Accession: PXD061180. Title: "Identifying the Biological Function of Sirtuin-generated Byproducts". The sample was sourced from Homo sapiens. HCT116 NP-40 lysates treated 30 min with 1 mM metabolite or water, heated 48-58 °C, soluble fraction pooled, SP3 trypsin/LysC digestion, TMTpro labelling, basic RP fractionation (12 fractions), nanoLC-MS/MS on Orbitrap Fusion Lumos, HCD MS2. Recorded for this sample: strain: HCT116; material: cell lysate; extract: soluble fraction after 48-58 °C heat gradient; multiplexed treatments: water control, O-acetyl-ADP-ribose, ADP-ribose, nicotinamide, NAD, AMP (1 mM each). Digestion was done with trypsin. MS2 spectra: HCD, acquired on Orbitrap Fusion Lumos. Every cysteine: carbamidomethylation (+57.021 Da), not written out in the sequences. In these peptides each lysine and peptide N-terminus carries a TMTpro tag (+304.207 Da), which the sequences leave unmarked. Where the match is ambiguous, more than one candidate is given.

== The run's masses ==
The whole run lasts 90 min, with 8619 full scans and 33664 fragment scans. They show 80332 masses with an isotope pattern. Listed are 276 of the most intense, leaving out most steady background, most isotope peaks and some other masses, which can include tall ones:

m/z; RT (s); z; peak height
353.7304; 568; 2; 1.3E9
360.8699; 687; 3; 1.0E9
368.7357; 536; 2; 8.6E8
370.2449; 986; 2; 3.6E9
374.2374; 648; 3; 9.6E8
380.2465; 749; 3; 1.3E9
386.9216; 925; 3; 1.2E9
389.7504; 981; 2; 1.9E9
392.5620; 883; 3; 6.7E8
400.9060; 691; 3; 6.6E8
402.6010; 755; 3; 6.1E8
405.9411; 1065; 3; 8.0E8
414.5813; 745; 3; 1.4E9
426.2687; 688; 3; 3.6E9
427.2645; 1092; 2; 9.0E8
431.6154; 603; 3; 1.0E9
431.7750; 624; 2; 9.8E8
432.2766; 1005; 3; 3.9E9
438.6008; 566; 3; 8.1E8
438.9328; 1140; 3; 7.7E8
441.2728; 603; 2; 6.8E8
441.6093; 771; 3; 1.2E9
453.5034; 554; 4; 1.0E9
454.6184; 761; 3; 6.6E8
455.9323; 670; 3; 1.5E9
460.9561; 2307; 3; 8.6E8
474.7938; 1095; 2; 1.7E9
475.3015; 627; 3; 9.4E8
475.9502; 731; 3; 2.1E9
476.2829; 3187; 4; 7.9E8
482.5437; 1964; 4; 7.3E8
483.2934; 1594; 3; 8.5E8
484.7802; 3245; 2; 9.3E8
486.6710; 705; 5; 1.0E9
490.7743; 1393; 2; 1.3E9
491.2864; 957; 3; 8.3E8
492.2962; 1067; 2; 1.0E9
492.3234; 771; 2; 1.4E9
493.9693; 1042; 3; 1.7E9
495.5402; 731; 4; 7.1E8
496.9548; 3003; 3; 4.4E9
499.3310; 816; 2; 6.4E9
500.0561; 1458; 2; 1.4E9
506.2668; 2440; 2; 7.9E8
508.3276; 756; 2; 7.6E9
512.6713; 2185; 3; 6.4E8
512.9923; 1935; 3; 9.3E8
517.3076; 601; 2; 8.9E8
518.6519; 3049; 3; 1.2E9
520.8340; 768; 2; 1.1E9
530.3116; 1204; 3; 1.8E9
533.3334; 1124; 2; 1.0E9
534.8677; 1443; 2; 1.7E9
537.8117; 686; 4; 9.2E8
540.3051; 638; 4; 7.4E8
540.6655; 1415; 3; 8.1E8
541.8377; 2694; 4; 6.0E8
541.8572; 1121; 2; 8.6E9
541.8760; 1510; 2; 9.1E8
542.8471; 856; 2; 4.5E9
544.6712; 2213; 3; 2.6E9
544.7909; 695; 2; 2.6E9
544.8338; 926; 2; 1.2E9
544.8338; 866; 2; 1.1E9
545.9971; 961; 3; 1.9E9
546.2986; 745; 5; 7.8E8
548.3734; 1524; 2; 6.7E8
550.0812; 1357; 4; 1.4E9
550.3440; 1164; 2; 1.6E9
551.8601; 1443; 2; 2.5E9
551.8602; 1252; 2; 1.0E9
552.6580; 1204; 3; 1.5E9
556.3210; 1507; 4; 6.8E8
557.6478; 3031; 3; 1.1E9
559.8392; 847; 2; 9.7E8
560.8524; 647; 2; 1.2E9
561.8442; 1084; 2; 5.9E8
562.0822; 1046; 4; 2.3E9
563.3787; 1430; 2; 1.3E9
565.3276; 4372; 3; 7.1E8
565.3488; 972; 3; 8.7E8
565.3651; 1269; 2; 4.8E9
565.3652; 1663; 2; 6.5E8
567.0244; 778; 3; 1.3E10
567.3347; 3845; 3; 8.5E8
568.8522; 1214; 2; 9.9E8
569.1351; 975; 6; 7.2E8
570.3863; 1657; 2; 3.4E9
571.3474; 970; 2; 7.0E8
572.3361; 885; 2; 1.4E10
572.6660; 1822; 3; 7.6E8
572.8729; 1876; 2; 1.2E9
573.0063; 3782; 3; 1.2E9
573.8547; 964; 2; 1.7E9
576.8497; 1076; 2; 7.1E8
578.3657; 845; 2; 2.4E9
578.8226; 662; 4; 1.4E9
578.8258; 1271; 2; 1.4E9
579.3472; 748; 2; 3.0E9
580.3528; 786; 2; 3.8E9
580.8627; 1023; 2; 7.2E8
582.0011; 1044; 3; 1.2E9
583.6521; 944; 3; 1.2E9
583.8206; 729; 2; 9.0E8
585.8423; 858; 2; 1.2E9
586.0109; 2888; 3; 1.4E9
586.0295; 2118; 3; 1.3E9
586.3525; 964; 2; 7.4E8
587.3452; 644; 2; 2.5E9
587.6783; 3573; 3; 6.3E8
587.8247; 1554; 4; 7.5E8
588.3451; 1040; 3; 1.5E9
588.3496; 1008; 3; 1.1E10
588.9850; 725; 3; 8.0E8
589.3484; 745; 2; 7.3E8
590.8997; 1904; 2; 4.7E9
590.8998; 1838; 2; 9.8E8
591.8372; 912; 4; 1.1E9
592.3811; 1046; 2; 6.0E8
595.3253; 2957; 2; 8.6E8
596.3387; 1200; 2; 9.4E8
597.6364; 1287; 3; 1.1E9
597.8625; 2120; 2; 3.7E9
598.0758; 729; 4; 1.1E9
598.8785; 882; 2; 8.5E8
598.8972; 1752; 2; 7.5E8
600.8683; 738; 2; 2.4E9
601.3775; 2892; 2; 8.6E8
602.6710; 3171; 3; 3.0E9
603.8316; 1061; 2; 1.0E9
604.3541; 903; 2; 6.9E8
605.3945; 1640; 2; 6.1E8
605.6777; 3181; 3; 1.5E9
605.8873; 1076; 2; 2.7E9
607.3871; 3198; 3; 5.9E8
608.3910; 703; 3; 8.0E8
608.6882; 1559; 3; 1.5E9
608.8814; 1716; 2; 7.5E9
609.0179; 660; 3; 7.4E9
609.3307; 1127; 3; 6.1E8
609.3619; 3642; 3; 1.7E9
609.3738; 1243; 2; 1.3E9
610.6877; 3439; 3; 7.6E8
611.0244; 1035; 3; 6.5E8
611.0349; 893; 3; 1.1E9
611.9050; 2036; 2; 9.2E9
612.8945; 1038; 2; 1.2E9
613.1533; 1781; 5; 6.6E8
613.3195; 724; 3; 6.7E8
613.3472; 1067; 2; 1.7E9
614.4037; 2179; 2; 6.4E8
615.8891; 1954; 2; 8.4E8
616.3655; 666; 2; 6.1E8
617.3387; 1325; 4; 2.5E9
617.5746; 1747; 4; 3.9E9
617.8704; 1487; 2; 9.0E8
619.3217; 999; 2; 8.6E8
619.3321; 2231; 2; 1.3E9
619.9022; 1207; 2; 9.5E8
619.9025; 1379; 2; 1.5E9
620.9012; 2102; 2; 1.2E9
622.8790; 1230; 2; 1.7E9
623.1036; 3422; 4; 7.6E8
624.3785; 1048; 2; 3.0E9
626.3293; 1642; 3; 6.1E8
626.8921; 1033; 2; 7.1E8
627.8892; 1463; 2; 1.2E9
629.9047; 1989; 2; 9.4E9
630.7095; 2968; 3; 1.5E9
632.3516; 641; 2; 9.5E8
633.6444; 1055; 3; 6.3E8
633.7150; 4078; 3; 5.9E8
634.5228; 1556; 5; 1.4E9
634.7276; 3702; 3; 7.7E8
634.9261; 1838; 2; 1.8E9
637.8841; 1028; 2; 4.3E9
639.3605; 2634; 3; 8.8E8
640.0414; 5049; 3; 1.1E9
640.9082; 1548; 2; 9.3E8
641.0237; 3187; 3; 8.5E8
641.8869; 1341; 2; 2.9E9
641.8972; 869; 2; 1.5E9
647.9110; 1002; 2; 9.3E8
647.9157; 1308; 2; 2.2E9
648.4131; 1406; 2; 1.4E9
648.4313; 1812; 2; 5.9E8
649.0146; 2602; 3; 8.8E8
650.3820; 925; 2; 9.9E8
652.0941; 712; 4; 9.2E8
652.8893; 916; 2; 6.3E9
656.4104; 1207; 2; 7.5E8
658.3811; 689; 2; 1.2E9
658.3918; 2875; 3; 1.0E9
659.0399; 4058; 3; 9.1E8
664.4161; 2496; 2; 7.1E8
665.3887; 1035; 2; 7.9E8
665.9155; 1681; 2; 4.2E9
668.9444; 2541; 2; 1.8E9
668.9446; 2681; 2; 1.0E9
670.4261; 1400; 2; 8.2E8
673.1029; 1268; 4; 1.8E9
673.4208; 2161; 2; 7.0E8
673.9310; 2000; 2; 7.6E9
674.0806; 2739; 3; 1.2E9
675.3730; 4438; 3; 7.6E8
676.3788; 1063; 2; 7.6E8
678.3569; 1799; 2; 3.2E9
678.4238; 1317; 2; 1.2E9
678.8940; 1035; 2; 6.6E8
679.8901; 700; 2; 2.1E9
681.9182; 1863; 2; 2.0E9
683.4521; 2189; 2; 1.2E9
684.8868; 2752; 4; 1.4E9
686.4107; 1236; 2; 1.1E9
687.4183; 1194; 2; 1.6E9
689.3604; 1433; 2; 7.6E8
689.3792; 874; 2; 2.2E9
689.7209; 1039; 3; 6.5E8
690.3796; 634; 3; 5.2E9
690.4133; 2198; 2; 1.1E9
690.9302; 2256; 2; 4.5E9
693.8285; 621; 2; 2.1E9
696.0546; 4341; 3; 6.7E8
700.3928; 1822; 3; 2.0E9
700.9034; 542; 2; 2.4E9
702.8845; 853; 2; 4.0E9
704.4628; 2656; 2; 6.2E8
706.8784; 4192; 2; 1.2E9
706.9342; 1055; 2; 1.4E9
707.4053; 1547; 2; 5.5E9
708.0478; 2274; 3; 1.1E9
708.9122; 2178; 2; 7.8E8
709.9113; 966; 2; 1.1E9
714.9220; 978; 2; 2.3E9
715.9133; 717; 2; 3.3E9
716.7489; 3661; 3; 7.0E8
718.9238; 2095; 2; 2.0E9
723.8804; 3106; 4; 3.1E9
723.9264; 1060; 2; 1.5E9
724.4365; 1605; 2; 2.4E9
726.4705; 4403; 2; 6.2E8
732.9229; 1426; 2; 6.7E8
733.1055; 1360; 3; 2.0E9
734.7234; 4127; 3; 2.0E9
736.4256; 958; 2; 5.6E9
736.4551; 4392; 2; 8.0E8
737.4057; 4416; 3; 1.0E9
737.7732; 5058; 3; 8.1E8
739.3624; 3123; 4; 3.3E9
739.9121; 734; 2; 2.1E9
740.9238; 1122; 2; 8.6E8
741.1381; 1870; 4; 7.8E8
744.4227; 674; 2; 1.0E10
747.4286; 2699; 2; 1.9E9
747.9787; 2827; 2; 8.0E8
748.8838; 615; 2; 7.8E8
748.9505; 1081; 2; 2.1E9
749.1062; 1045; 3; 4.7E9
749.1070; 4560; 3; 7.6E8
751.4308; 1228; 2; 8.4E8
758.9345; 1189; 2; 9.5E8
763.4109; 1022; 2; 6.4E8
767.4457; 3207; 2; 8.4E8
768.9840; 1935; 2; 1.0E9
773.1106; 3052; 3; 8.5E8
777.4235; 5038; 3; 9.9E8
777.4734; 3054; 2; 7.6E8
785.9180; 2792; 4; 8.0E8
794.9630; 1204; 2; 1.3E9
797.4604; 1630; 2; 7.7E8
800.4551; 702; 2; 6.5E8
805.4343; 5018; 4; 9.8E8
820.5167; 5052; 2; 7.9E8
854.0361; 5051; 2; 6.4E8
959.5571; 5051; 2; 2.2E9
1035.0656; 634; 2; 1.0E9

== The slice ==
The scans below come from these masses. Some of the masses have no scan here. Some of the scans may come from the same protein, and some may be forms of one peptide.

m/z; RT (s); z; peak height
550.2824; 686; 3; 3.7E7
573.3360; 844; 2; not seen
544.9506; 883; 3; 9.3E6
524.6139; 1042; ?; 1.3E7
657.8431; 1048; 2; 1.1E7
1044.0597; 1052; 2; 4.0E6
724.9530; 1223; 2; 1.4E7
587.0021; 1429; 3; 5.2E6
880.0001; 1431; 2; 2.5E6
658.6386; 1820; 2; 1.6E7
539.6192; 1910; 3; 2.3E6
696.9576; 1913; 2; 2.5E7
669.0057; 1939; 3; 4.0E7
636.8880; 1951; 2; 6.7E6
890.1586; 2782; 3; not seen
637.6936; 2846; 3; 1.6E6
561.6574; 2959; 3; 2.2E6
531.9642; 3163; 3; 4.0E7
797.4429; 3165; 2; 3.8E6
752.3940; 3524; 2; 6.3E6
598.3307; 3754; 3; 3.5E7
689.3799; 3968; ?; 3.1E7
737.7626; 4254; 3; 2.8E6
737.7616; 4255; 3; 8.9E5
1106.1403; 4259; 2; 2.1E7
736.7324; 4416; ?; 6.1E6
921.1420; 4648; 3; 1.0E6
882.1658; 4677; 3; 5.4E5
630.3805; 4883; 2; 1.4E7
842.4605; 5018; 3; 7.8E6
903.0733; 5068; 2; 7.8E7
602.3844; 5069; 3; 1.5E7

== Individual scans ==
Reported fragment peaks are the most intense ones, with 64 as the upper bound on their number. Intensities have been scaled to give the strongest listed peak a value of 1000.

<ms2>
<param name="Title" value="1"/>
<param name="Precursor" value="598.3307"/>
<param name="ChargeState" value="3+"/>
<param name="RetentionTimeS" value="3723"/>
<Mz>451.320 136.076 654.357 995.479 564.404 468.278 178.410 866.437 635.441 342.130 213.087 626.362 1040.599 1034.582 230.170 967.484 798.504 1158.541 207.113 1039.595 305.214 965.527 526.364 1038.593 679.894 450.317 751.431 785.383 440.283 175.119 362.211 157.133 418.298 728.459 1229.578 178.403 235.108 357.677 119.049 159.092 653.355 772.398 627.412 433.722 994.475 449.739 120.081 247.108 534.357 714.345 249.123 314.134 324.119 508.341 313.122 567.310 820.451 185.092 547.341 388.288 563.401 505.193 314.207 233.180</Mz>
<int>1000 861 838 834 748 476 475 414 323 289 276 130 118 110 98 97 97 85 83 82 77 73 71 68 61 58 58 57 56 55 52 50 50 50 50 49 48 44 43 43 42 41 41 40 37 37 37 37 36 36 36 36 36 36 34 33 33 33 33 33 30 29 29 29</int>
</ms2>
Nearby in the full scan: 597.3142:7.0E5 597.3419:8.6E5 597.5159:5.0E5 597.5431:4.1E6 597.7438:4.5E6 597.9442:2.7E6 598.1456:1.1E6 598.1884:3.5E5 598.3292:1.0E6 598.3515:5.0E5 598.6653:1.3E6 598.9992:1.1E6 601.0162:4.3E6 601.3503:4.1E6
Annotation: 451.320 -> y1; 564.404 -> y2; 635.441 -> y3; 798.504 -> y4; 468.278 -> b1; 654.357 -> b2; 866.437 -> b4; 995.479 -> b5; 1158.541 -> b6; 1229.578 -> b7; 440.283 -> a1; 626.362 -> a2; 967.484 -> a5; 185.092 -> internal-PD-CO; 207.113 -> internal-YA-CO; 213.087 -> internal-PD; 235.108 -> internal-YA; 324.119 -> internal-PDE-H2O; 342.130 -> internal-PDE; 505.193 -> internal-PDEY; 136.076 -> Imm-Y; 159.092 -> Imm-W; 305.214 -> cleaved tag
Proposed peptide: YWPDEYALK
Assignment confidence: 99%
Lower-ranked matches: none
Source protein: Tyrosine-protein phosphatase non-receptor type 11 (PTPN11, Q06124)

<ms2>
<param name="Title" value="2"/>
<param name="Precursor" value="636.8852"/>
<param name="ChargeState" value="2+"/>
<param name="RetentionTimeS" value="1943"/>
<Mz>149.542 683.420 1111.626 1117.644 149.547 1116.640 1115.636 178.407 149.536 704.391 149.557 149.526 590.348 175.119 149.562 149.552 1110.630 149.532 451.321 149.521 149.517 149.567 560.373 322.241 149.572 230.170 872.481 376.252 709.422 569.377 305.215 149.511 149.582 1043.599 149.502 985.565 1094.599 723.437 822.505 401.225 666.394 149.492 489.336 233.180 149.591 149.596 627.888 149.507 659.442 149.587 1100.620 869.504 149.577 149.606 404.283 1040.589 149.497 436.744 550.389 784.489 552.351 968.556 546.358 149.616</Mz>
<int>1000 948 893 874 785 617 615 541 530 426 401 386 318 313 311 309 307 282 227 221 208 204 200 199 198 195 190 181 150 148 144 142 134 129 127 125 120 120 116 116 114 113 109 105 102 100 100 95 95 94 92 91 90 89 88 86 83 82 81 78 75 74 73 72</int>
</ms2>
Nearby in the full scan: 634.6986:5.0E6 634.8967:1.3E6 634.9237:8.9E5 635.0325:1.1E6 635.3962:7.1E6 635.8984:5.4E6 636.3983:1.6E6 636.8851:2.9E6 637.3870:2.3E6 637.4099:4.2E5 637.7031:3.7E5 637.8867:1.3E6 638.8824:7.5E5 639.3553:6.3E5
Annotation: 175.119 -> y1; 569.377 -> y5; 683.420 -> y6; 590.348 -> b3; 704.391 -> b4; 872.481 -> b6; 985.565 -> b7; 552.351 -> y5-NH3; 666.394 -> y6-NH3; 305.215 -> cleaved tag
Proposed peptide: GLDNPALLR
Assignment confidence: 99%
Lower-ranked matches: none
Source protein: Protein DDI1 homolog 2 (DDI2, Q5TDH0)

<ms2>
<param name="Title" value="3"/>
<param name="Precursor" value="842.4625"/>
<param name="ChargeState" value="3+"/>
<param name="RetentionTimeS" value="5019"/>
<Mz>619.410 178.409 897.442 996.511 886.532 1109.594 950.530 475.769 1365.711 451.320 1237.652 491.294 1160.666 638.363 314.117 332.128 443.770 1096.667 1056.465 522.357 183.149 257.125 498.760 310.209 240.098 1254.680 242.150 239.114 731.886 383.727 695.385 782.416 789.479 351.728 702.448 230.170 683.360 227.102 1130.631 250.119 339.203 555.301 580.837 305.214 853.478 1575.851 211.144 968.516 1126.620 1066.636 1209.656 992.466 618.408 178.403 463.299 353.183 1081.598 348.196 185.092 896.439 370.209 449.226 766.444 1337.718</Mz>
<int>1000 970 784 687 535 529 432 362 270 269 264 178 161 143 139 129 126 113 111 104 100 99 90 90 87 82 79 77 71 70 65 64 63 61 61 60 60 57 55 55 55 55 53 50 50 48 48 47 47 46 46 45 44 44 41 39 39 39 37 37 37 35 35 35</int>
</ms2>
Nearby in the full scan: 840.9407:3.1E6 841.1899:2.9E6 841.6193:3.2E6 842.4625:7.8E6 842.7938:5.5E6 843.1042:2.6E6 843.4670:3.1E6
Annotation: 451.320 -> y1; 522.357 -> y2; 619.410 -> y3; 310.209 -> y3^2; 766.444 -> y4; 383.727 -> y4^2; 853.478 -> y5; 950.530 -> y6; 475.769 -> y6^2; 1160.666 -> y8; 580.837 -> y8^2; 491.294 -> b1; 638.363 -> b2; 695.385 -> b3; 782.416 -> b4; 897.442 -> b5; 996.511 -> b6; 1109.594 -> b7; 1237.652 -> b8; 1365.711 -> b9; 1575.851 -> b11; 702.448 -> y4-CH4SO; 351.728 -> y4-CH4SO^2; 789.479 -> y5-CH4SO; 886.532 -> y6-CH4SO; 443.770 -> y6-CH4SO^2; 1096.667 -> y8-CH4SO; 463.299 -> a1; 968.516 -> a6; 1081.598 -> a7; 1209.656 -> a8; 1337.718 -> a9; 183.149 -> internal-PL-CO; 185.092 -> internal-PS; 211.144 -> internal-PL; 242.150 -> internal-LQ; 257.125 -> internal-QQ; 314.117 -> internal-PSM(ox)-H2O; 332.128 -> internal-PSM(ox); 339.203 -> internal-QPL; 370.209 -> internal-LQQ; 305.214 -> cleaved tag
Proposed peptide: WFGSDVLQQPLPSM(ox)PAK
Assignment confidence: 99%
Lower-ranked matches: none
Source protein: Eukaryotic translation initiation factor 4E transporter (EIF4ENIF1, Q9NRA8)

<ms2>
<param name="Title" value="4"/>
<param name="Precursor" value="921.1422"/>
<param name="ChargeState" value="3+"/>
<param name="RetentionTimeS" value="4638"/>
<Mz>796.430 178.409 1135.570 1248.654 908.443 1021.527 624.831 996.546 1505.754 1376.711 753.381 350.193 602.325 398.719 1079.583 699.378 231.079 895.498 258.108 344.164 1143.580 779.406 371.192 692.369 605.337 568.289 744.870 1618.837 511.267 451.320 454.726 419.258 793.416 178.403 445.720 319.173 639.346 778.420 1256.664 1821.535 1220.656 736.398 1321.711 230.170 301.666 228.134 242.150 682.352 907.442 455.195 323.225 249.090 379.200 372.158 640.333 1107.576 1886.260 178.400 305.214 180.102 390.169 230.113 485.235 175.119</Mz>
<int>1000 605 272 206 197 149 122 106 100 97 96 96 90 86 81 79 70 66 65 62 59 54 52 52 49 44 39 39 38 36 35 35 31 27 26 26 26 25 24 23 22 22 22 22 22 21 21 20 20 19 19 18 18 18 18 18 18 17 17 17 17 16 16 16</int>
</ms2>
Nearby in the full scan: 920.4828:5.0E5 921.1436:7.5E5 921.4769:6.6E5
Annotation: 175.119 -> y1; 319.173 -> y3; 602.325 -> y6; 301.666 -> y6^2; 699.378 -> y7; 350.193 -> y7^2; 796.430 -> y8; 398.719 -> y8^2; 895.498 -> y9; 996.546 -> y10; 1143.580 -> y11; 1256.664 -> y12; 419.258 -> b1; 605.337 -> b2; 692.369 -> b3; 793.416 -> b4; 908.443 -> b5; 1021.527 -> b6; 1135.570 -> b7; 1248.654 -> b8; 1376.711 -> b9; 1505.754 -> b10; 1618.837 -> b11; 682.352 -> y7-NH3; 778.420 -> y8-H2O; 779.406 -> y8-NH3; 1079.583 -> y11-CH4SO; 1321.711 -> y13-CH4SO; 1107.576 -> a7; 1220.656 -> a8; 228.134 -> internal-LN; 230.113 -> internal-QE-CO; 231.079 -> internal-M(ox)T-H2O; 242.150 -> internal-IQ; 249.090 -> internal-M(ox)T; 258.108 -> internal-QE; 371.192 -> internal-IQE; 372.158 -> internal-EIM(ox)-H2O; 379.200 -> internal-PPPS; 390.169 -> internal-EIM(ox); 485.235 -> internal-NIQE; 305.214 -> cleaved tag
Proposed peptide: NWSTDLNIQEIM(ox)TVPPPSVSGR
Assignment confidence: 99%
Lower-ranked matches: none
Source protein: TraB domain-containing protein (TRABD, Q9H4I3)

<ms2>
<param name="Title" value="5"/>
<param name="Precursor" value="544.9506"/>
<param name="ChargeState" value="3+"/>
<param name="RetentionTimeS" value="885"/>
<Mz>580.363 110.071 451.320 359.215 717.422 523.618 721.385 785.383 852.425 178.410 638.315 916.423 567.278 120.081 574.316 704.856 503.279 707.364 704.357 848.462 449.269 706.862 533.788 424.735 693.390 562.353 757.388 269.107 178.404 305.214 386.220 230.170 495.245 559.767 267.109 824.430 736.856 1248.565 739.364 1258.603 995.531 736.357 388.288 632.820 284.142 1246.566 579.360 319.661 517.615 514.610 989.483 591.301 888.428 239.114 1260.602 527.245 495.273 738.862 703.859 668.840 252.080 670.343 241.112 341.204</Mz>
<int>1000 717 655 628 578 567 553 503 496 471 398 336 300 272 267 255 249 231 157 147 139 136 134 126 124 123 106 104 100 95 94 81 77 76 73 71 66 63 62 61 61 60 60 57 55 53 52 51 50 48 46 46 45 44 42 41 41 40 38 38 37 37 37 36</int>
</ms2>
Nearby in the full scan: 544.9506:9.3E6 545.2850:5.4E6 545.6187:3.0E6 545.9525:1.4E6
Annotation: 451.320 -> y1; 580.363 -> y2; 717.422 -> y3; 359.215 -> y3^2; 848.462 -> y4; 424.735 -> y4^2; 995.531 -> y5; 533.788 -> y6^2; 591.301 -> y7^2; 567.278 -> b2; 638.315 -> b3; 785.383 -> b4; 916.423 -> b5; 527.245 -> b6^2; 562.353 -> y2-H2O; 503.279 -> b2-CH4SO; 574.316 -> b3-CH4SO; 721.385 -> b4-CH4SO; 852.425 -> b5-CH4SO; 989.483 -> b6-CH4SO; 757.388 -> a4; 888.428 -> a5; 523.618 -> precursor-CH4SO^3; 239.114 -> internal-HE-CO; 241.112 -> internal-MH-CO; 267.109 -> internal-HE; 269.107 -> internal-MH; 110.071 -> Imm-H; 120.081 -> Imm-F; 305.214 -> cleaved tag
Proposed peptide: M(ox)DAFMHEK
Assignment confidence: 99%
Lower-ranked matches: none
Source protein: Deoxyhypusine synthase (DHPS, P49366)

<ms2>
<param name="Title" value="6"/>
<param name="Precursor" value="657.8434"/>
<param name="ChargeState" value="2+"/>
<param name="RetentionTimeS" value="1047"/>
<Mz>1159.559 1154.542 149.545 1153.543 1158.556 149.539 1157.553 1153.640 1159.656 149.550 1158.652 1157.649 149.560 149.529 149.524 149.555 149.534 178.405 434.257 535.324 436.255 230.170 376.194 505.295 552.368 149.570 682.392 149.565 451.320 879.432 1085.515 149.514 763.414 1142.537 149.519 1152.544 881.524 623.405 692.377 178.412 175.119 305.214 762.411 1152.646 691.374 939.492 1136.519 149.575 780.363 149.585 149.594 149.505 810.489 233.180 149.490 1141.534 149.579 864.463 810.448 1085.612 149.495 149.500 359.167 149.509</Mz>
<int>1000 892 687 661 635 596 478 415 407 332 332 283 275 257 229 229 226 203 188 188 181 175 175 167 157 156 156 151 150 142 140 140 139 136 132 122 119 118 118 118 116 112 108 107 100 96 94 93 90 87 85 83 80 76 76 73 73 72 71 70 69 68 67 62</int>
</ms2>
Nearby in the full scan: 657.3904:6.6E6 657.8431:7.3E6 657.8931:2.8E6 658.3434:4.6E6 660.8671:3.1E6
Annotation: 175.119 -> y1; 376.194 -> y3; 780.363 -> y6; 879.432 -> y7; 436.255 -> b1; 535.324 -> b2; 682.392 -> b3; 810.448 -> b4; 939.492 -> b5; 359.167 -> y3-NH3; 305.214 -> cleaved tag
Proposed peptide: MVFQENSR
Assignment confidence: 90%
Lower-ranked matches: none
Source protein: Tyrosine-protein phosphatase non-receptor type 11 (PTPN11, Q06124)

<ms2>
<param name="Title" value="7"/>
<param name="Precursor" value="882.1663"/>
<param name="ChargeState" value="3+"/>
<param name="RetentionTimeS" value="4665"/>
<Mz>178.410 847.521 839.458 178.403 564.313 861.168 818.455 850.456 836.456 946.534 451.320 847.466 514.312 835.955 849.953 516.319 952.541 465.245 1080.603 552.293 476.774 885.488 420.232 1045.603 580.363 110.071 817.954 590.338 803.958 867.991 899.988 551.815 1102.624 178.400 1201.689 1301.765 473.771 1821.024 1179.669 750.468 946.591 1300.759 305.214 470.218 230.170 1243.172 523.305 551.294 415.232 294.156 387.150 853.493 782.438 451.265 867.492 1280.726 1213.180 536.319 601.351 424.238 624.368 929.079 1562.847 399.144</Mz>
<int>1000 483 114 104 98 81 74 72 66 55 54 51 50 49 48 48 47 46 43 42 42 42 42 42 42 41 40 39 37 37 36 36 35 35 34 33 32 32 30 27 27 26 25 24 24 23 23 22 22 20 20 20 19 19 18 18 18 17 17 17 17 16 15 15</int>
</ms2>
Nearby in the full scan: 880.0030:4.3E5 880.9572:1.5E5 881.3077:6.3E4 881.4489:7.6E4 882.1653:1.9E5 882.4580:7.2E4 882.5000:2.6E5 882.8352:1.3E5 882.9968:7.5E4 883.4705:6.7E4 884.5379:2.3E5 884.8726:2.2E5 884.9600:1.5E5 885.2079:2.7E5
Annotation: 451.320 -> y1; 580.363 -> y2; 750.468 -> y4; 847.521 -> y5; 946.591 -> y6; 465.245 -> b1; 564.313 -> b2; 847.466 -> b5; 946.534 -> b6; 1045.603 -> b7; 1102.624 -> b8; 1201.689 -> b9; 1300.759 -> b10; 849.953 -> b14^2; 1280.726 -> y10-CH4SO; 536.319 -> a2; 294.156 -> internal-GHV; 399.144 -> internal-GM(ox)GH; 110.071 -> Imm-H; 305.214 -> cleaved tag; 850.456 -> b14^2 13C; 1301.765 -> b10 13C
Proposed peptide: CVPSVVVGVVGM(ox)GHVPGIEK
Assignment confidence: 99%
Lower-ranked matches: none
Source protein: TraB domain-containing protein (TRABD, Q9H4I3)

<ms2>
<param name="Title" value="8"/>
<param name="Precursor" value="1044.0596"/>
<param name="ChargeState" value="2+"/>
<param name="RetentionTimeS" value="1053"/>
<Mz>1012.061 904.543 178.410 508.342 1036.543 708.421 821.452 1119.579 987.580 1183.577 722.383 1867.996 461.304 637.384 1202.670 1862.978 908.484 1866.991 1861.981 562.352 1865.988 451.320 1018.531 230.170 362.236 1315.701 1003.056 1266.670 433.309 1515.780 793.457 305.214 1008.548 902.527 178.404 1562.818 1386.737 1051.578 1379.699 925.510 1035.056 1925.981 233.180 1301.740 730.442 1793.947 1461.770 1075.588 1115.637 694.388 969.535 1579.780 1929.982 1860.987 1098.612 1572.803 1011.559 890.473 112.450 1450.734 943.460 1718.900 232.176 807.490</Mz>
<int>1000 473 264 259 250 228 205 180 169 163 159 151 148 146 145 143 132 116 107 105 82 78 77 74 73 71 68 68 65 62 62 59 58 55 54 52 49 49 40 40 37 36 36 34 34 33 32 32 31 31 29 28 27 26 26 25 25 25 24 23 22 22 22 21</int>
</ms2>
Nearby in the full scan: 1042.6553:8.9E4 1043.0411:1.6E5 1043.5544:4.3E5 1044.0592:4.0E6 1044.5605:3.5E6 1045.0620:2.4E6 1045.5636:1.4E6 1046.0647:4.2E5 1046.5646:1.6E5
Annotation: 451.320 -> y1; 508.342 -> y2; 637.384 -> y3; 708.421 -> y4; 807.490 -> y5; 904.543 -> y6; 1051.578 -> y7; 1266.670 -> y9; 362.236 -> b1; 461.304 -> b2; 562.352 -> b3; 722.383 -> b4; 821.452 -> b5; 908.484 -> b6; 1036.543 -> b7; 1183.577 -> b8; 1379.699 -> b10; 1450.734 -> b11; 1579.780 -> b12; 987.580 -> y7-CH4SO; 1115.637 -> y8-CH4SO; 1202.670 -> y9-CH4SO; 1301.740 -> y10-CH4SO; 1461.770 -> y11-CH4SO; 1562.818 -> y12-CH4SO; 890.473 -> b6-H2O; 1018.531 -> b7-H2O; 1119.579 -> b8-CH4SO; 1315.701 -> b10-CH4SO; 1386.737 -> b11-CH4SO; 1515.780 -> b12-CH4SO; 1572.803 -> b13-CH4SO; 433.309 -> a2; 694.388 -> a4; 793.457 -> a5; 1008.548 -> a7; 1012.061 -> precursor-CH4SO^2; 1035.056 -> precursor-H2O^2; 305.214 -> cleaved tag
Proposed peptide: GVTCVSQM(ox)PVAEGK
Assignment confidence: 99%
Lower-ranked matches: none
Source protein: Mediator of RNA polymerase II transcription subunit 20 (MED20, Q9H944)

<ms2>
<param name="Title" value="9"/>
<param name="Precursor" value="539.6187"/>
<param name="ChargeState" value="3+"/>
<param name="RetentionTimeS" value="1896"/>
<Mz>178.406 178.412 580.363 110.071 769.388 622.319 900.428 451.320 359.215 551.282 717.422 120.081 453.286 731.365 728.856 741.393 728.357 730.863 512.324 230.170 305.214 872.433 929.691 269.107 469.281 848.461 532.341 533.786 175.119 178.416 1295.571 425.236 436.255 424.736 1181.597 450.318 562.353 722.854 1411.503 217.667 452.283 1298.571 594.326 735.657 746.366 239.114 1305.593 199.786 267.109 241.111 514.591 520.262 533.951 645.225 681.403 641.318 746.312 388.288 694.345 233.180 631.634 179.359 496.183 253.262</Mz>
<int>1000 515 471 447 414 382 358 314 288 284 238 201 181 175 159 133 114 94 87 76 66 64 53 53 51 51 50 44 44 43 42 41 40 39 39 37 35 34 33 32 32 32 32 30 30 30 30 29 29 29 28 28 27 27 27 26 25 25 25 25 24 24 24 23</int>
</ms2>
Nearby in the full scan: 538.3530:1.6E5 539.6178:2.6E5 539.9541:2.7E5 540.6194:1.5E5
Compared with scan 5, this peptide measures about 16.00 Da lighter. Shared peaks include that scan's y1, y2, y3, y3^2, y4, y4^2 and y6^2. Shifted by that mass: that scan's b2 to 551.282, b3 to 622.319, b4 to 769.388, b5 to 900.428.
Annotation: 451.320 -> y1; 580.363 -> y2; 717.422 -> y3; 359.215 -> y3^2; 848.461 -> y4; 424.736 -> y4^2; 533.786 -> y6^2; 1181.597 -> y7; 436.255 -> b1; 551.282 -> b2; 622.319 -> b3; 769.388 -> b4; 900.428 -> b5; 562.353 -> y2-H2O; 594.326 -> a3; 741.393 -> a4; 872.433 -> a5; 239.114 -> internal-HE-CO; 241.111 -> internal-MH-CO; 267.109 -> internal-HE; 269.107 -> internal-MH; 110.071 -> Imm-H; 120.081 -> Imm-F; 305.214 -> cleaved tag; 425.236 -> y4^2 13C
Proposed peptide: MDAFMHEK
Assignment confidence: 99%
Lower-ranked matches: none
Source protein: Deoxyhypusine synthase (DHPS, P49366)

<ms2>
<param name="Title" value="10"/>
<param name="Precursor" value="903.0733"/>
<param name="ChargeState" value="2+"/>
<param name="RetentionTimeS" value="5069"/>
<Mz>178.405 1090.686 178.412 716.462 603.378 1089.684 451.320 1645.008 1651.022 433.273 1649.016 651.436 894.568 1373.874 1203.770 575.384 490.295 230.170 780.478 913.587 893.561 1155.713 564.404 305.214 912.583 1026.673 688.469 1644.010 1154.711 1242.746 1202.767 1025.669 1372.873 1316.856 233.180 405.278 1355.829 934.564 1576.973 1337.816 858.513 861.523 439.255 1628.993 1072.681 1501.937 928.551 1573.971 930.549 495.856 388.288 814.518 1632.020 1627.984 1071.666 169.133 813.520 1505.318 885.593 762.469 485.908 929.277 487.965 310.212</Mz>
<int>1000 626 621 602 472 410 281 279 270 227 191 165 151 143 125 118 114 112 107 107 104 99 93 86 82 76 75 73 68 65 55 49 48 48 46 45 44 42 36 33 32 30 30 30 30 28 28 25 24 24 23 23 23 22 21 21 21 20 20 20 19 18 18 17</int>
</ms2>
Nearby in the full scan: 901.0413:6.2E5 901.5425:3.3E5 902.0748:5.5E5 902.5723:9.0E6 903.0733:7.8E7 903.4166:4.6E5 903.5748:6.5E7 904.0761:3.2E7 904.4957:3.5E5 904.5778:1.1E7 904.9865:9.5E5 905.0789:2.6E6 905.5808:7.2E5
Annotation: 451.320 -> y1; 564.404 -> y2; 651.436 -> y3; 780.478 -> y4; 893.561 -> y5; 1089.684 -> y7; 1202.767 -> y8; 1372.873 -> y10; 433.273 -> b1; 490.295 -> b2; 603.378 -> b3; 716.462 -> b4; 813.520 -> b5; 912.583 -> b6; 1025.669 -> b7; 1154.711 -> b8; 762.469 -> y4-H2O; 1071.666 -> y7-H2O; 405.278 -> a1; 575.384 -> a3; 688.469 -> a4; 894.568 -> precursor-NH3^2; 310.212 -> internal-LPV; 439.255 -> internal-PVLE; 305.214 -> cleaved tag
Proposed peptide: QGLLPVLESLK
Assignment confidence: 99%
Lower-ranked matches: none
Source protein: Apolipoprotein A-I (APOA1, P15497, Bos taurus), a common contaminant

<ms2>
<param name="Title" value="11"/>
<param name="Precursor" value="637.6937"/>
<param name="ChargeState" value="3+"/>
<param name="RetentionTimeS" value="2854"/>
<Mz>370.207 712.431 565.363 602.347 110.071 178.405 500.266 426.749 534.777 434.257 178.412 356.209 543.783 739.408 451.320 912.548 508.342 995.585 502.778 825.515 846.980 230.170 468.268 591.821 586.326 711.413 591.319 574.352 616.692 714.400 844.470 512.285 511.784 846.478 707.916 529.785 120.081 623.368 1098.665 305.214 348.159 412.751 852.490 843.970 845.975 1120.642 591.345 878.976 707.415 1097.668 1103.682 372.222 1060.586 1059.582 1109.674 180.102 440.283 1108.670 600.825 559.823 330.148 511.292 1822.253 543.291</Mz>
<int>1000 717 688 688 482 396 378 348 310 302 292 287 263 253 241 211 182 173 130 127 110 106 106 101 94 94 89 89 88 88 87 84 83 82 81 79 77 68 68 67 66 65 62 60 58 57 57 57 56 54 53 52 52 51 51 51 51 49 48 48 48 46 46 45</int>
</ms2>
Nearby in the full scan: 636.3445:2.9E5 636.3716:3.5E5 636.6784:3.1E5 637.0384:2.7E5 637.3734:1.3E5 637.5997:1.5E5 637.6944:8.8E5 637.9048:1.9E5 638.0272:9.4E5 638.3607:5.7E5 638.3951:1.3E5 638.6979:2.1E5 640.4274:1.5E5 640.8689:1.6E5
Annotation: 451.320 -> y1; 508.342 -> y2; 565.363 -> y3; 712.431 -> y4; 825.515 -> y5; 912.548 -> y6; 1059.582 -> y7; 434.257 -> b1; 602.347 -> b3; 739.408 -> b4; 370.207 -> b4^2; 852.490 -> b5; 426.749 -> b5^2; 500.266 -> b6^2; 543.783 -> b7^2; 995.585 -> y7-CH4SO; 1108.670 -> y8-CH4SO; 534.777 -> b7-H2O^2; 591.319 -> b8-H2O^2; 574.352 -> a3; 711.413 -> a4; 330.148 -> internal-LM(ox)S-H2O; 348.159 -> internal-LM(ox)S; 110.071 -> Imm-H; 120.081 -> Imm-F; 305.214 -> cleaved tag; 591.821 -> b8-H2O^2 13C; 1060.586 -> y7 13C; 1109.674 -> y8-CH4SO 13C
Proposed peptide: EPAHLM(ox)SLFGGK
Assignment confidence: 99%
Lower-ranked matches: none
Source protein: Gelsolin (GSN, P06396)

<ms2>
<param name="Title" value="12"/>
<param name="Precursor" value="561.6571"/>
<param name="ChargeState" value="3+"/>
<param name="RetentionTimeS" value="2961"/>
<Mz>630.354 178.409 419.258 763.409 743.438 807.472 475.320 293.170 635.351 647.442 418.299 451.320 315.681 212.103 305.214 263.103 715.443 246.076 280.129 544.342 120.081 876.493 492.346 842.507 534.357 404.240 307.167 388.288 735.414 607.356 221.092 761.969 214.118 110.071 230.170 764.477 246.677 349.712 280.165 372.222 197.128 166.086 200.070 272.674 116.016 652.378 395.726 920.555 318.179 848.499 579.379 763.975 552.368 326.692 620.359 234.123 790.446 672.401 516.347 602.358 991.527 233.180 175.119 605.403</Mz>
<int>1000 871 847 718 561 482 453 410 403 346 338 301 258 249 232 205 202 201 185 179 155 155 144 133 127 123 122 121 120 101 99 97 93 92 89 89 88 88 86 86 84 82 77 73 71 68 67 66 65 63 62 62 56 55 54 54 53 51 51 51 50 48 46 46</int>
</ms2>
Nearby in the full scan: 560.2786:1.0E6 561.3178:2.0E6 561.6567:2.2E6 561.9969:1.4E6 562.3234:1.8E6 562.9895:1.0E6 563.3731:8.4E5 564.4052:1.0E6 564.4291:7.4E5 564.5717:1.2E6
Annotation: 451.320 -> y1; 534.357 -> y2; 647.442 -> y3; 807.472 -> y4; 404.240 -> y4^2; 920.555 -> y5; 418.299 -> b1; 475.320 -> b2; 635.351 -> b3; 763.409 -> b4; 876.493 -> b5; 516.347 -> y2-H2O; 790.446 -> y4-NH3; 395.726 -> y4-NH3^2; 607.356 -> a3; 735.414 -> a4; 848.499 -> a5; 305.214 -> cleaved tag
Proposed peptide: LGCQICLT(-h2o)K
Assignment confidence: 90%
Lower-ranked matches: none
Source protein: Adrenodoxin, mitochondrial (FDX1, P10109)

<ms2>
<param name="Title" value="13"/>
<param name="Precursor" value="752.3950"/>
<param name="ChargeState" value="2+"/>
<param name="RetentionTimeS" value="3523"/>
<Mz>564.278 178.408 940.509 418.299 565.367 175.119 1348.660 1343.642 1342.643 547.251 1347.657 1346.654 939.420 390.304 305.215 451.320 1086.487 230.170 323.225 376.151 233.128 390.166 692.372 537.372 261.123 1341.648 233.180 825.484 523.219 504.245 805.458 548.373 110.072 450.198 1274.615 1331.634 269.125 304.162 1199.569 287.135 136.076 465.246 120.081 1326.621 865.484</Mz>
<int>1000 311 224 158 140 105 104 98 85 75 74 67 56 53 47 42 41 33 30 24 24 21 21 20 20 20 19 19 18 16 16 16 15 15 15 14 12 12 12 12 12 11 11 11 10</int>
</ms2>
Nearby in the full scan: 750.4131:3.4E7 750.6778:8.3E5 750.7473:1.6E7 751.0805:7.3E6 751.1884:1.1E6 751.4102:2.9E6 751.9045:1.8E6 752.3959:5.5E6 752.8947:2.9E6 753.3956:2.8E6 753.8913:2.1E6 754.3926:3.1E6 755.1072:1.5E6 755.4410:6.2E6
Annotation: 175.119 -> y1; 304.162 -> y2; 564.278 -> y4; 939.420 -> y7; 1086.487 -> y8; 418.299 -> b1; 565.367 -> b2; 825.484 -> b4; 940.509 -> b5; 287.135 -> y2-NH3; 450.198 -> y3-NH3; 547.251 -> y4-NH3; 390.304 -> a1; 537.372 -> a2; 233.128 -> internal-PY-CO; 261.123 -> internal-PY; 376.151 -> internal-PYD; 390.166 -> internal-PYE; 523.219 -> internal-FPYD; 120.081 -> Imm-F; 136.076 -> Imm-Y; 305.215 -> cleaved tag
Proposed peptide: LFPYDPYER
Assignment confidence: 99%
Lower-ranked matches: none
Source protein: Glutathione S-transferase omega-2 (GSTO2, Q9H4Y5)

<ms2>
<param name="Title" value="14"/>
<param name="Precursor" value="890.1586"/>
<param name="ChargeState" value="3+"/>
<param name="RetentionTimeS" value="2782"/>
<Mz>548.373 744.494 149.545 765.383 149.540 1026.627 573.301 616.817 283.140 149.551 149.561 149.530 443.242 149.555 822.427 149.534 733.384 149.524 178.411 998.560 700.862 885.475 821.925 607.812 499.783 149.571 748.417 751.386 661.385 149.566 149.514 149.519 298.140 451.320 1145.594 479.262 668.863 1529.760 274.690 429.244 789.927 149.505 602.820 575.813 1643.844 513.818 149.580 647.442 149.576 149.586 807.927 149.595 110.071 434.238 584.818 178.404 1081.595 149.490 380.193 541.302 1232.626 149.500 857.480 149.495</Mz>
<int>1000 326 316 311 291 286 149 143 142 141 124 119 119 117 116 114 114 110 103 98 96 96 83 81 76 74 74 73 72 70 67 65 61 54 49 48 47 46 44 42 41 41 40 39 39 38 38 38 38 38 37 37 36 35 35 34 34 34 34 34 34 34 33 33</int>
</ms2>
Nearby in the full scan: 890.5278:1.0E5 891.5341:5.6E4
Annotation: 451.320 -> y1; 548.373 -> y2; 274.690 -> y2^2; 647.442 -> y3; 744.494 -> y4; 1026.627 -> y7; 513.818 -> y7^2; 661.385 -> b3; 748.417 -> b4; 885.475 -> b5; 443.242 -> b5^2; 998.560 -> b6; 499.783 -> b6^2; 1145.594 -> b7; 573.301 -> b7^2; 1232.626 -> b8; 616.817 -> b8^2; 700.862 -> b10^2; 1529.760 -> b11; 765.383 -> b11^2; 821.925 -> b12^2; 434.238 -> b5-H2O^2; 1081.595 -> b7-CH4SO; 607.812 -> b8-H2O^2; 857.480 -> a5; 283.140 -> internal-PGQ; 298.140 -> internal-PAE; 380.193 -> internal-PGQP; 479.262 -> internal-PGQPV; 110.071 -> Imm-H; 822.427 -> b12^2 13C
Proposed peptide: NLESHLM(ox)SPAEIPGQPVPK
Assignment confidence: 99%
Lower-ranked matches: none
Source protein: Eukaryotic translation initiation factor 4E transporter (EIF4ENIF1, Q9NRA8)

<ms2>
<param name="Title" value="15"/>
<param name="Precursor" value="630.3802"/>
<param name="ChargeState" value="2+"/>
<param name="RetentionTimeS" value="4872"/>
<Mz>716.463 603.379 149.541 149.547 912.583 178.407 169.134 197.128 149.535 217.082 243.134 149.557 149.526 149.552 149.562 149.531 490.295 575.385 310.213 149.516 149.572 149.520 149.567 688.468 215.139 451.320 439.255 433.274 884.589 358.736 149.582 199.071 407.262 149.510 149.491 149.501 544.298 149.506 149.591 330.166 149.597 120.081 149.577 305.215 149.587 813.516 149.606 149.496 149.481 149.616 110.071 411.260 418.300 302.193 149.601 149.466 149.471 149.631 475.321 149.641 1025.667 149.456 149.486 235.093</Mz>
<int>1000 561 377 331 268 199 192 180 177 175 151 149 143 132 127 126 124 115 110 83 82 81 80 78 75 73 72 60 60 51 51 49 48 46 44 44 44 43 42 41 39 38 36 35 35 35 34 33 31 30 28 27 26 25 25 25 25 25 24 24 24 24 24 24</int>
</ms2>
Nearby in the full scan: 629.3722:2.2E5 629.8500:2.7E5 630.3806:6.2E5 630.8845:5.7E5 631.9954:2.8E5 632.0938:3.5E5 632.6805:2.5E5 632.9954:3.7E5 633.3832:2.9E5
Against scan 10, this peptide measures about 545.39 Da lighter. Recurring here: scan 10's b1, b2, b3, b4, b5, b6 and b7. Shifted by that mass: that scan's y4 to 235.093 (y2 here), y7 to 544.298 (y5 here).
Annotation: 235.093 -> y2; 544.298 -> y5; 433.274 -> b1; 490.295 -> b2; 603.379 -> b3; 716.463 -> b4; 813.516 -> b5; 912.583 -> b6; 1025.667 -> b7; 217.082 -> y2-H2O; 330.166 -> y3-H2O; 575.385 -> a3; 688.468 -> a4; 884.589 -> a6; 310.213 -> internal-LPV; 439.255 -> internal-PVLE; 305.215 -> cleaved tag
Proposed peptide: QGLLPVLES
Assignment confidence: 99%
Lower-ranked matches: none
Source protein: Apolipoprotein A-I (APOA1, P15497, Bos taurus), a common contaminant

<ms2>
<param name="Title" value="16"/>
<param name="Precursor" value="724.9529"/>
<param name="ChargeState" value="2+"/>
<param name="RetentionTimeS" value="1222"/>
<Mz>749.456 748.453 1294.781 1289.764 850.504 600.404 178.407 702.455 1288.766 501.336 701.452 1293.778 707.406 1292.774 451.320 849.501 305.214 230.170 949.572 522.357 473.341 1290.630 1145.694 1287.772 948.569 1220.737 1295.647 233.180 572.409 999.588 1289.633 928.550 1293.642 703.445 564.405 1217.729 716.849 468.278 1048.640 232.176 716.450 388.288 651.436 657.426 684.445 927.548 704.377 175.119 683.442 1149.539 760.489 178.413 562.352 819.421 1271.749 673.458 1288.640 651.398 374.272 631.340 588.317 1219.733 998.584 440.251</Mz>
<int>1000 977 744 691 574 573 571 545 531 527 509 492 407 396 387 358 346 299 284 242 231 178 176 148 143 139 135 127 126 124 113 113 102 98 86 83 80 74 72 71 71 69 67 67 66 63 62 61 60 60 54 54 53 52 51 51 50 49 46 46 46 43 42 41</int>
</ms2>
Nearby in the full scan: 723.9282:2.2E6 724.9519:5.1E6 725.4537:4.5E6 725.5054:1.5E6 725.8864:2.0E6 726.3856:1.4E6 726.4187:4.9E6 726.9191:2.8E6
Annotation: 451.320 -> y1; 522.357 -> y2; 651.398 -> y3; 748.453 -> y4; 849.501 -> y5; 948.569 -> y6; 501.336 -> b2; 600.404 -> b3; 701.452 -> b4; 927.548 -> b6; 998.584 -> b7; 683.442 -> b4-H2O; 374.272 -> a1; 473.341 -> a2; 572.409 -> a3; 673.458 -> a4; 305.214 -> cleaved tag
Proposed peptide: PVVTPEAK
Assignment confidence: 99%
Lower-ranked matches: none
Source protein: Serine/threonine-protein kinase tousled-like 2 (TLK2, Q86UE8)

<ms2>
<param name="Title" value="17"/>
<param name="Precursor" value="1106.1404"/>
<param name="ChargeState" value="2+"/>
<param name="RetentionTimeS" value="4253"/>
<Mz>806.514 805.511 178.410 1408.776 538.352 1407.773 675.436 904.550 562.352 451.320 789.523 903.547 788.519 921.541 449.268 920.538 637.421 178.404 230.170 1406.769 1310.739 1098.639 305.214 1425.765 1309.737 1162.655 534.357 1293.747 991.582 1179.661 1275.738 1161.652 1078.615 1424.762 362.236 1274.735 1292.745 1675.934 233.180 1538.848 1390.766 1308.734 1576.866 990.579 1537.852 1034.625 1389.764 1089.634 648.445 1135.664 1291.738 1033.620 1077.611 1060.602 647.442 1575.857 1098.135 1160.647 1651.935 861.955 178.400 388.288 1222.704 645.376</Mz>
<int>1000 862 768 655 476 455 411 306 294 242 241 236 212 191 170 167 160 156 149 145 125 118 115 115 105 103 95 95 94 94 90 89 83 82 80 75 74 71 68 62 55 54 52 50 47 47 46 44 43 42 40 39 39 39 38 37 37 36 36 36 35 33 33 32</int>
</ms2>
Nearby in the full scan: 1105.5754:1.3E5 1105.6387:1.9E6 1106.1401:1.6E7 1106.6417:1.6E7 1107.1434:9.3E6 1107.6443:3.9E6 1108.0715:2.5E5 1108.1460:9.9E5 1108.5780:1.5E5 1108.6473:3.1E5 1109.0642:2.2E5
Annotation: 451.320 -> y1; 538.352 -> y2; 637.421 -> y3; 805.511 -> y5; 920.538 -> y6; 1033.620 -> y7; 1308.734 -> y10; 362.236 -> b1; 449.268 -> b2; 562.352 -> b3; 675.436 -> b4; 788.519 -> b5; 903.547 -> b6; 990.579 -> b7; 1077.611 -> b8; 1291.738 -> b10; 1406.769 -> b11; 1160.647 -> b9-H2O; 534.357 -> a3; 647.442 -> a4; 305.214 -> cleaved tag; 921.541 -> y6 13C; 1034.625 -> y7 13C
Proposed peptide: GSLLIDSSTIDPAVSK
Assignment confidence: 99%
Lower-ranked matches: none
Source protein: 3-hydroxyisobutyrate dehydrogenase, mitochondrial (HIBADH, P31937)

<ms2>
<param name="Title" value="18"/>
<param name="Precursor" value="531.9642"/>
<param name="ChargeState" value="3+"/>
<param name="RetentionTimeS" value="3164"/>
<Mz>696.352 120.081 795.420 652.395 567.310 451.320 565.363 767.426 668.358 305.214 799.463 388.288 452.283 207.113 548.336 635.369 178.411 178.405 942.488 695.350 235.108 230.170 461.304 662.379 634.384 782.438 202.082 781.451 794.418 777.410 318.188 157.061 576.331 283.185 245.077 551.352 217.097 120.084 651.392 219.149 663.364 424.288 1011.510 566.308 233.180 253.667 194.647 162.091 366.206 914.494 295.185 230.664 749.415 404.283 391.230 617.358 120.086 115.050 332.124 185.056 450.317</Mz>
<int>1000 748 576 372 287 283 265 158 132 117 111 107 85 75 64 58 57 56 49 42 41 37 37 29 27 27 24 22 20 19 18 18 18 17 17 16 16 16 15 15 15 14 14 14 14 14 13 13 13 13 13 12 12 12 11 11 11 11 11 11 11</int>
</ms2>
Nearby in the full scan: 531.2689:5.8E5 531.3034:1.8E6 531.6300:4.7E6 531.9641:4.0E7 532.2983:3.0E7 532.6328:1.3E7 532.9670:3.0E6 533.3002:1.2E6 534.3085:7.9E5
Annotation: 451.320 -> y1; 565.363 -> y2; 283.185 -> y2^2; 652.395 -> y3; 799.463 -> y4; 452.283 -> b1; 567.310 -> b2; 696.352 -> b3; 795.420 -> b4; 942.488 -> b5; 548.336 -> y2-NH3; 634.384 -> y3-H2O; 635.369 -> y3-NH3; 318.188 -> y3-NH3^2; 781.451 -> y4-H2O; 782.438 -> y4-NH3; 391.230 -> y4-H2O^2; 777.410 -> b4-H2O; 1011.510 -> b6-H2O; 424.288 -> a1; 668.358 -> a3; 767.426 -> a4; 914.494 -> a5; 202.082 -> internal-SN; 207.113 -> internal-FS-CO; 217.097 -> internal-FS-H2O; 235.108 -> internal-FS; 245.077 -> internal-DE; 120.081 -> Imm-F; 305.214 -> cleaved tag
Proposed peptide: FDEVFSNK
Assignment confidence: 99%
Lower-ranked matches: none
Source protein: Wings apart-like protein homolog (WAPL, Q7Z5K2)

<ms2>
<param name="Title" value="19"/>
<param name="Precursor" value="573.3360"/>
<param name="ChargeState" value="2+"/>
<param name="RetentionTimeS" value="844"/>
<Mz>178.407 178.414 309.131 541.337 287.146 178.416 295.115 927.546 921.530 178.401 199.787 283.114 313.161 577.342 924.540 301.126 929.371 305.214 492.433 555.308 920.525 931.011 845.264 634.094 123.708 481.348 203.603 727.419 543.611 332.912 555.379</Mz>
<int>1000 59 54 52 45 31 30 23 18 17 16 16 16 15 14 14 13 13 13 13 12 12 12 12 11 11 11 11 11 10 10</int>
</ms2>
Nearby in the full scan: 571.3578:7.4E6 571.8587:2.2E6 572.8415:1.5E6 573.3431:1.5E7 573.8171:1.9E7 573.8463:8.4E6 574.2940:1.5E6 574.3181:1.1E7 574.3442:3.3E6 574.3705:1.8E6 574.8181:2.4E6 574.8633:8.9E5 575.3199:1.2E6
Annotation: no ion series assigned
Proposed peptide: not identified

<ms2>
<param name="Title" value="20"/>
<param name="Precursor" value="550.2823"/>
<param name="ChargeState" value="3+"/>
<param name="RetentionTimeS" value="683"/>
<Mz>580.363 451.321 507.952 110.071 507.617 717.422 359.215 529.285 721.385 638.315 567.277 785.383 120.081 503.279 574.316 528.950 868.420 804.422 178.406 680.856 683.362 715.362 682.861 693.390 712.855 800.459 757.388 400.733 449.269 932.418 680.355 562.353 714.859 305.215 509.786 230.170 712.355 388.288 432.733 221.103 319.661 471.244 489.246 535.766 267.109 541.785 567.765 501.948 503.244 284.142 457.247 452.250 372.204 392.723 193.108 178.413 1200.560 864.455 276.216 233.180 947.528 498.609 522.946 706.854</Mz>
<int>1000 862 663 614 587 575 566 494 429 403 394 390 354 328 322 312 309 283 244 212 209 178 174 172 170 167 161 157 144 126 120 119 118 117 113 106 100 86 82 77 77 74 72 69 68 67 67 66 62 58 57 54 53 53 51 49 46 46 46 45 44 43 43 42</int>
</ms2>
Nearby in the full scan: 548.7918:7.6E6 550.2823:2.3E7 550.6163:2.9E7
Relative to scan 5, the neutral mass is about 16.00 Da heavier. The peaks in common include scan 5's b2, b3, b4, y1, y2, y3 and y3^2. Shifted by that mass, divided by the ion's charge: scan 5's b5 to 932.418, y4 to 864.455, y4^2 to 432.733, y6^2 to 541.785.
Annotation: 451.321 -> y1; 580.363 -> y2; 717.422 -> y3; 359.215 -> y3^2; 864.455 -> y4; 432.733 -> y4^2; 541.785 -> y6^2; 452.250 -> b1; 567.277 -> b2; 638.315 -> b3; 785.383 -> b4; 932.418 -> b5; 562.353 -> y2-H2O; 800.459 -> y4-CH4SO; 400.733 -> y4-CH4SO^2; 947.528 -> y5-CH4SO; 509.786 -> y6-CH4SO^2; 503.279 -> b2-CH4SO; 574.316 -> b3-CH4SO; 721.385 -> b4-CH4SO; 868.420 -> b5-CH4SO; 757.388 -> a4; 528.950 -> precursor-CH4SO^3; 267.109 -> internal-HE; 110.071 -> Imm-H; 120.081 -> Imm-F; 305.215 -> cleaved tag; 529.285 -> precursor-CH4SO^3 13C
Proposed peptide: M(ox)DAFM(ox)HEK
Assignment confidence: 99%
Lower-ranked matches: none
Source protein: Deoxyhypusine synthase (DHPS, P49366)

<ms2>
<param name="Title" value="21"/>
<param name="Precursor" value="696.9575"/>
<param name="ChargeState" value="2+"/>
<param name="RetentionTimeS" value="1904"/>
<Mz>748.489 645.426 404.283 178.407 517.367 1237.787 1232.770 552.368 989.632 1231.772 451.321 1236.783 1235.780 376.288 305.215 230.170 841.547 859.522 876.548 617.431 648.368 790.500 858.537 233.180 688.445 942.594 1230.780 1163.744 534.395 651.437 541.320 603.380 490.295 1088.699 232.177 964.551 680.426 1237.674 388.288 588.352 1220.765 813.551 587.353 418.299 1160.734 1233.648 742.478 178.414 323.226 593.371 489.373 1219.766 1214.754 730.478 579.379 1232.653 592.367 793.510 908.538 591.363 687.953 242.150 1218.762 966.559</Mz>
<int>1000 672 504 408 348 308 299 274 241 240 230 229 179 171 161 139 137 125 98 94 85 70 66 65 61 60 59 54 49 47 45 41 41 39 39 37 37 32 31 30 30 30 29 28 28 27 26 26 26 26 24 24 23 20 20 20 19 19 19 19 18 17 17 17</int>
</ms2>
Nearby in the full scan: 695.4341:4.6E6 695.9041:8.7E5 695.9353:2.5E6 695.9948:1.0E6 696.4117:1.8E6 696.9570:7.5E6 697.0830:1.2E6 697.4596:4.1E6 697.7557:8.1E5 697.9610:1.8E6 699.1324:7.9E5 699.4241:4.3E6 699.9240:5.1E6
Annotation: 451.321 -> y1; 552.368 -> y2; 651.437 -> y3; 748.489 -> y4; 876.548 -> y5; 989.632 -> y6; 404.283 -> b1; 517.367 -> b2; 645.426 -> b3; 742.478 -> b4; 841.547 -> b5; 942.594 -> b6; 730.478 -> y4-H2O; 858.537 -> y5-H2O; 859.522 -> y5-NH3; 376.288 -> a1; 489.373 -> a2; 617.431 -> a3; 813.551 -> a5; 687.953 -> precursor-H2O^2; 688.445 -> precursor-NH3^2; 242.150 -> internal-LQ; 305.215 -> cleaved tag
Proposed peptide: VLQPVTK
Assignment confidence: 99%
Lower-ranked matches: none
Source protein: Immunoglobulin superfamily member 3 (IGSF3, O75054)

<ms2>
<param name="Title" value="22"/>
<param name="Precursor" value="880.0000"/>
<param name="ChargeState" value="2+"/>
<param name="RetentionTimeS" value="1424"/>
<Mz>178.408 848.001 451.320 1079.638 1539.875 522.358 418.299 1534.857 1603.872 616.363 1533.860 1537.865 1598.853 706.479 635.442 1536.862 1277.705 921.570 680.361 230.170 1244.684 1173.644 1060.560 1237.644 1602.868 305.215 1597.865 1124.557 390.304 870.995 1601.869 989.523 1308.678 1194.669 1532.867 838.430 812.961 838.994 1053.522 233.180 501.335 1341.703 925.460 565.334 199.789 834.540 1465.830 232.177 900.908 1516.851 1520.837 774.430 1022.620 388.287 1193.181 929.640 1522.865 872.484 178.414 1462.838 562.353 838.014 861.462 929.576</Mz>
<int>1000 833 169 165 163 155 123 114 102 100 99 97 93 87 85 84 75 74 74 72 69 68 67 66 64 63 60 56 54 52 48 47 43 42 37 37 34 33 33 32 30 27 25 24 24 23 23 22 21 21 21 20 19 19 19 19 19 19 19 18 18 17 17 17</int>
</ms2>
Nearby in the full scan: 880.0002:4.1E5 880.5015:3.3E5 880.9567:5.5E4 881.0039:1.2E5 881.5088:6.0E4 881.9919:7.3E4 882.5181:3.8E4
Annotation: 451.320 -> y1; 522.358 -> y2; 635.442 -> y3; 706.479 -> y4; 834.540 -> y5; 921.570 -> y6; 1022.620 -> y7; 1079.638 -> y8; 1194.669 -> y9; 1341.703 -> y10; 418.299 -> b1; 565.334 -> b2; 680.361 -> b3; 838.430 -> b5; 925.460 -> b6; 1053.522 -> b7; 1124.557 -> b8; 1237.644 -> b9; 1308.678 -> b10; 1277.705 -> y10-CH4SO; 501.335 -> b2-CH4SO; 616.363 -> b3-CH4SO; 774.430 -> b5-CH4SO; 861.462 -> b6-CH4SO; 989.523 -> b7-CH4SO; 1060.560 -> b8-CH4SO; 1173.644 -> b9-CH4SO; 1244.684 -> b10-CH4SO; 390.304 -> a1; 848.001 -> precursor-CH4SO^2; 870.995 -> precursor-H2O^2; 305.215 -> cleaved tag
Proposed peptide: LM(ox)DGTSQALAK
Assignment confidence: 99%
Lower-ranked matches: none
Source protein: Wings apart-like protein homolog (WAPL, Q7Z5K2)

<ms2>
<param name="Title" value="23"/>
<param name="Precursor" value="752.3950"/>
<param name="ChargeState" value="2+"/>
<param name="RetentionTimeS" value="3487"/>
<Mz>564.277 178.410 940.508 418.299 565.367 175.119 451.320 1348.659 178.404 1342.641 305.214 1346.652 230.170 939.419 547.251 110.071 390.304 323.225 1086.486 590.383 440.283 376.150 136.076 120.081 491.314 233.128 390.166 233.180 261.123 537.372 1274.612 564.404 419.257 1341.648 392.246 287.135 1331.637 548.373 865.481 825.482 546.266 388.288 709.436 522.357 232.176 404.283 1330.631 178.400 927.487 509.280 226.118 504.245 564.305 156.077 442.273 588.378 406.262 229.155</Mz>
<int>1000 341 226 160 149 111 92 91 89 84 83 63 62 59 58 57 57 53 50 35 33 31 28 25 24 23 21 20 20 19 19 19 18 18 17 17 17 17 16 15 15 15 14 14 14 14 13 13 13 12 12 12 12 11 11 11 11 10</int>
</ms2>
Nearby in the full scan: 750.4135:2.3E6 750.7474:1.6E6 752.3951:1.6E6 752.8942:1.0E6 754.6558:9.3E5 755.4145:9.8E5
Same precursor as scan 13. Recurring here: that scan's b1, b2, b4, b5, y1, y4, y7 and y8.
Annotation: 175.119 -> y1; 564.277 -> y4; 939.419 -> y7; 1086.486 -> y8; 418.299 -> b1; 565.367 -> b2; 825.482 -> b4; 940.508 -> b5; 287.135 -> y2-NH3; 546.266 -> y4-H2O; 547.251 -> y4-NH3; 390.304 -> a1; 537.372 -> a2; 233.128 -> internal-PY-CO; 261.123 -> internal-PY; 376.150 -> internal-PYD; 390.166 -> internal-PYE; 120.081 -> Imm-F; 136.076 -> Imm-Y; 305.214 -> cleaved tag
Proposed peptide: LFPYDPYER
Assignment confidence: 98%
Lower-ranked matches: none
Source protein: Glutathione S-transferase omega-2 (GSTO2, Q9H4Y5)

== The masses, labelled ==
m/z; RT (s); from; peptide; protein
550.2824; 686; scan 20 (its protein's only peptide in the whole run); M(ox)DAFM(ox)HEK; DHPS (rests on one peptide)
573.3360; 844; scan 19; no label; -
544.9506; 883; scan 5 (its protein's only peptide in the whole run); M(ox)DAFMHEK; DHPS (rests on one peptide)
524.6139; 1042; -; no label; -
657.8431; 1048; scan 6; MVFQENSR; PTPN11
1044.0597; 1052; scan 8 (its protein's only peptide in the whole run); GVTCVSQM(ox)PVAEGK; MED20 (rests on one peptide)
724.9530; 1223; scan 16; PVVTPEAK; TLK2
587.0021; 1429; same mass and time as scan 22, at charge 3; LM(ox)DGTSQALAK; WAPL
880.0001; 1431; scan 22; LM(ox)DGTSQALAK; WAPL
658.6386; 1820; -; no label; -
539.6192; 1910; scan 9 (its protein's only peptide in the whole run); MDAFMHEK; DHPS (rests on one peptide)
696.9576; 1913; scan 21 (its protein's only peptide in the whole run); VLQPVTK; IGSF3 (rests on one peptide)
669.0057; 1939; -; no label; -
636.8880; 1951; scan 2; GLDNPALLR; DDI2
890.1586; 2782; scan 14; NLESHLM(ox)SPAEIPGQPVPK; EIF4ENIF1
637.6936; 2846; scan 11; EPAHLM(ox)SLFGGK; GSN
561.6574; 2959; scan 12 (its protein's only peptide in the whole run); LGCQICLT(-h2o)K; FDX1 (rests on one peptide)
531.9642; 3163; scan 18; FDEVFSNK; WAPL
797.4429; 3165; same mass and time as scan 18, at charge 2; FDEVFSNK; WAPL
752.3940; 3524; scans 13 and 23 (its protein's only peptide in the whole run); LFPYDPYER; GSTO2 (rests on one peptide)
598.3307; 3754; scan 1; YWPDEYALK; PTPN11
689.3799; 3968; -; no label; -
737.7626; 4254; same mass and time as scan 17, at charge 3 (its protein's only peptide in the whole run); GSLLIDSSTIDPAVSK; HIBADH (rests on one peptide)
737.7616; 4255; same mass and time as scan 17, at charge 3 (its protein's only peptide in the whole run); GSLLIDSSTIDPAVSK; HIBADH (rests on one peptide)
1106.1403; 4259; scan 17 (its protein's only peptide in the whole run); GSLLIDSSTIDPAVSK; HIBADH (rests on one peptide)
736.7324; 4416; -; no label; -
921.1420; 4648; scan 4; NWSTDLNIQEIM(ox)TVPPPSVSGR; TRABD
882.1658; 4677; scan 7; CVPSVVVGVVGM(ox)GHVPGIEK; TRABD
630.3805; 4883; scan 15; QGLLPVLES; APOA1 of Bos taurus, a contaminant
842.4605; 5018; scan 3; WFGSDVLQQPLPSM(ox)PAK; EIF4ENIF1
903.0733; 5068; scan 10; QGLLPVLESLK; APOA1 of Bos taurus, a contaminant
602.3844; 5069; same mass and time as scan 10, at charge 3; QGLLPVLESLK; APOA1 of Bos taurus, a contaminant

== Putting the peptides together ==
- Scans 1 and 6: 2 peptides of Tyrosine-protein phosphatase non-receptor type 11 (PTPN11, Q06124). These scans cover residues 344-351 and 370-378 of its 593 residues.
- Scans 3 and 14: 2 peptides of Eukaryotic translation initiation factor 4E transporter (EIF4ENIF1, Q9NRA8). These scans cover residues 506-524 and 958-974 of its 985 residues.
- Scans 4 and 7: 2 peptides of TraB domain-containing protein (TRABD, Q9H4I3). These scans cover residues 287-328 of its 376 residues.
- Scans 10 and 15: 2 peptides of Apolipoprotein A-I (APOA1, P15497, Bos taurus), a common contaminant. These scans cover residues 238-248 of its 265 residues.
- Scans 18 and 22: 2 peptides of Wings apart-like protein homolog (WAPL, Q7Z5K2). These scans cover residues 20-27 and 314-324 of its 1190 residues.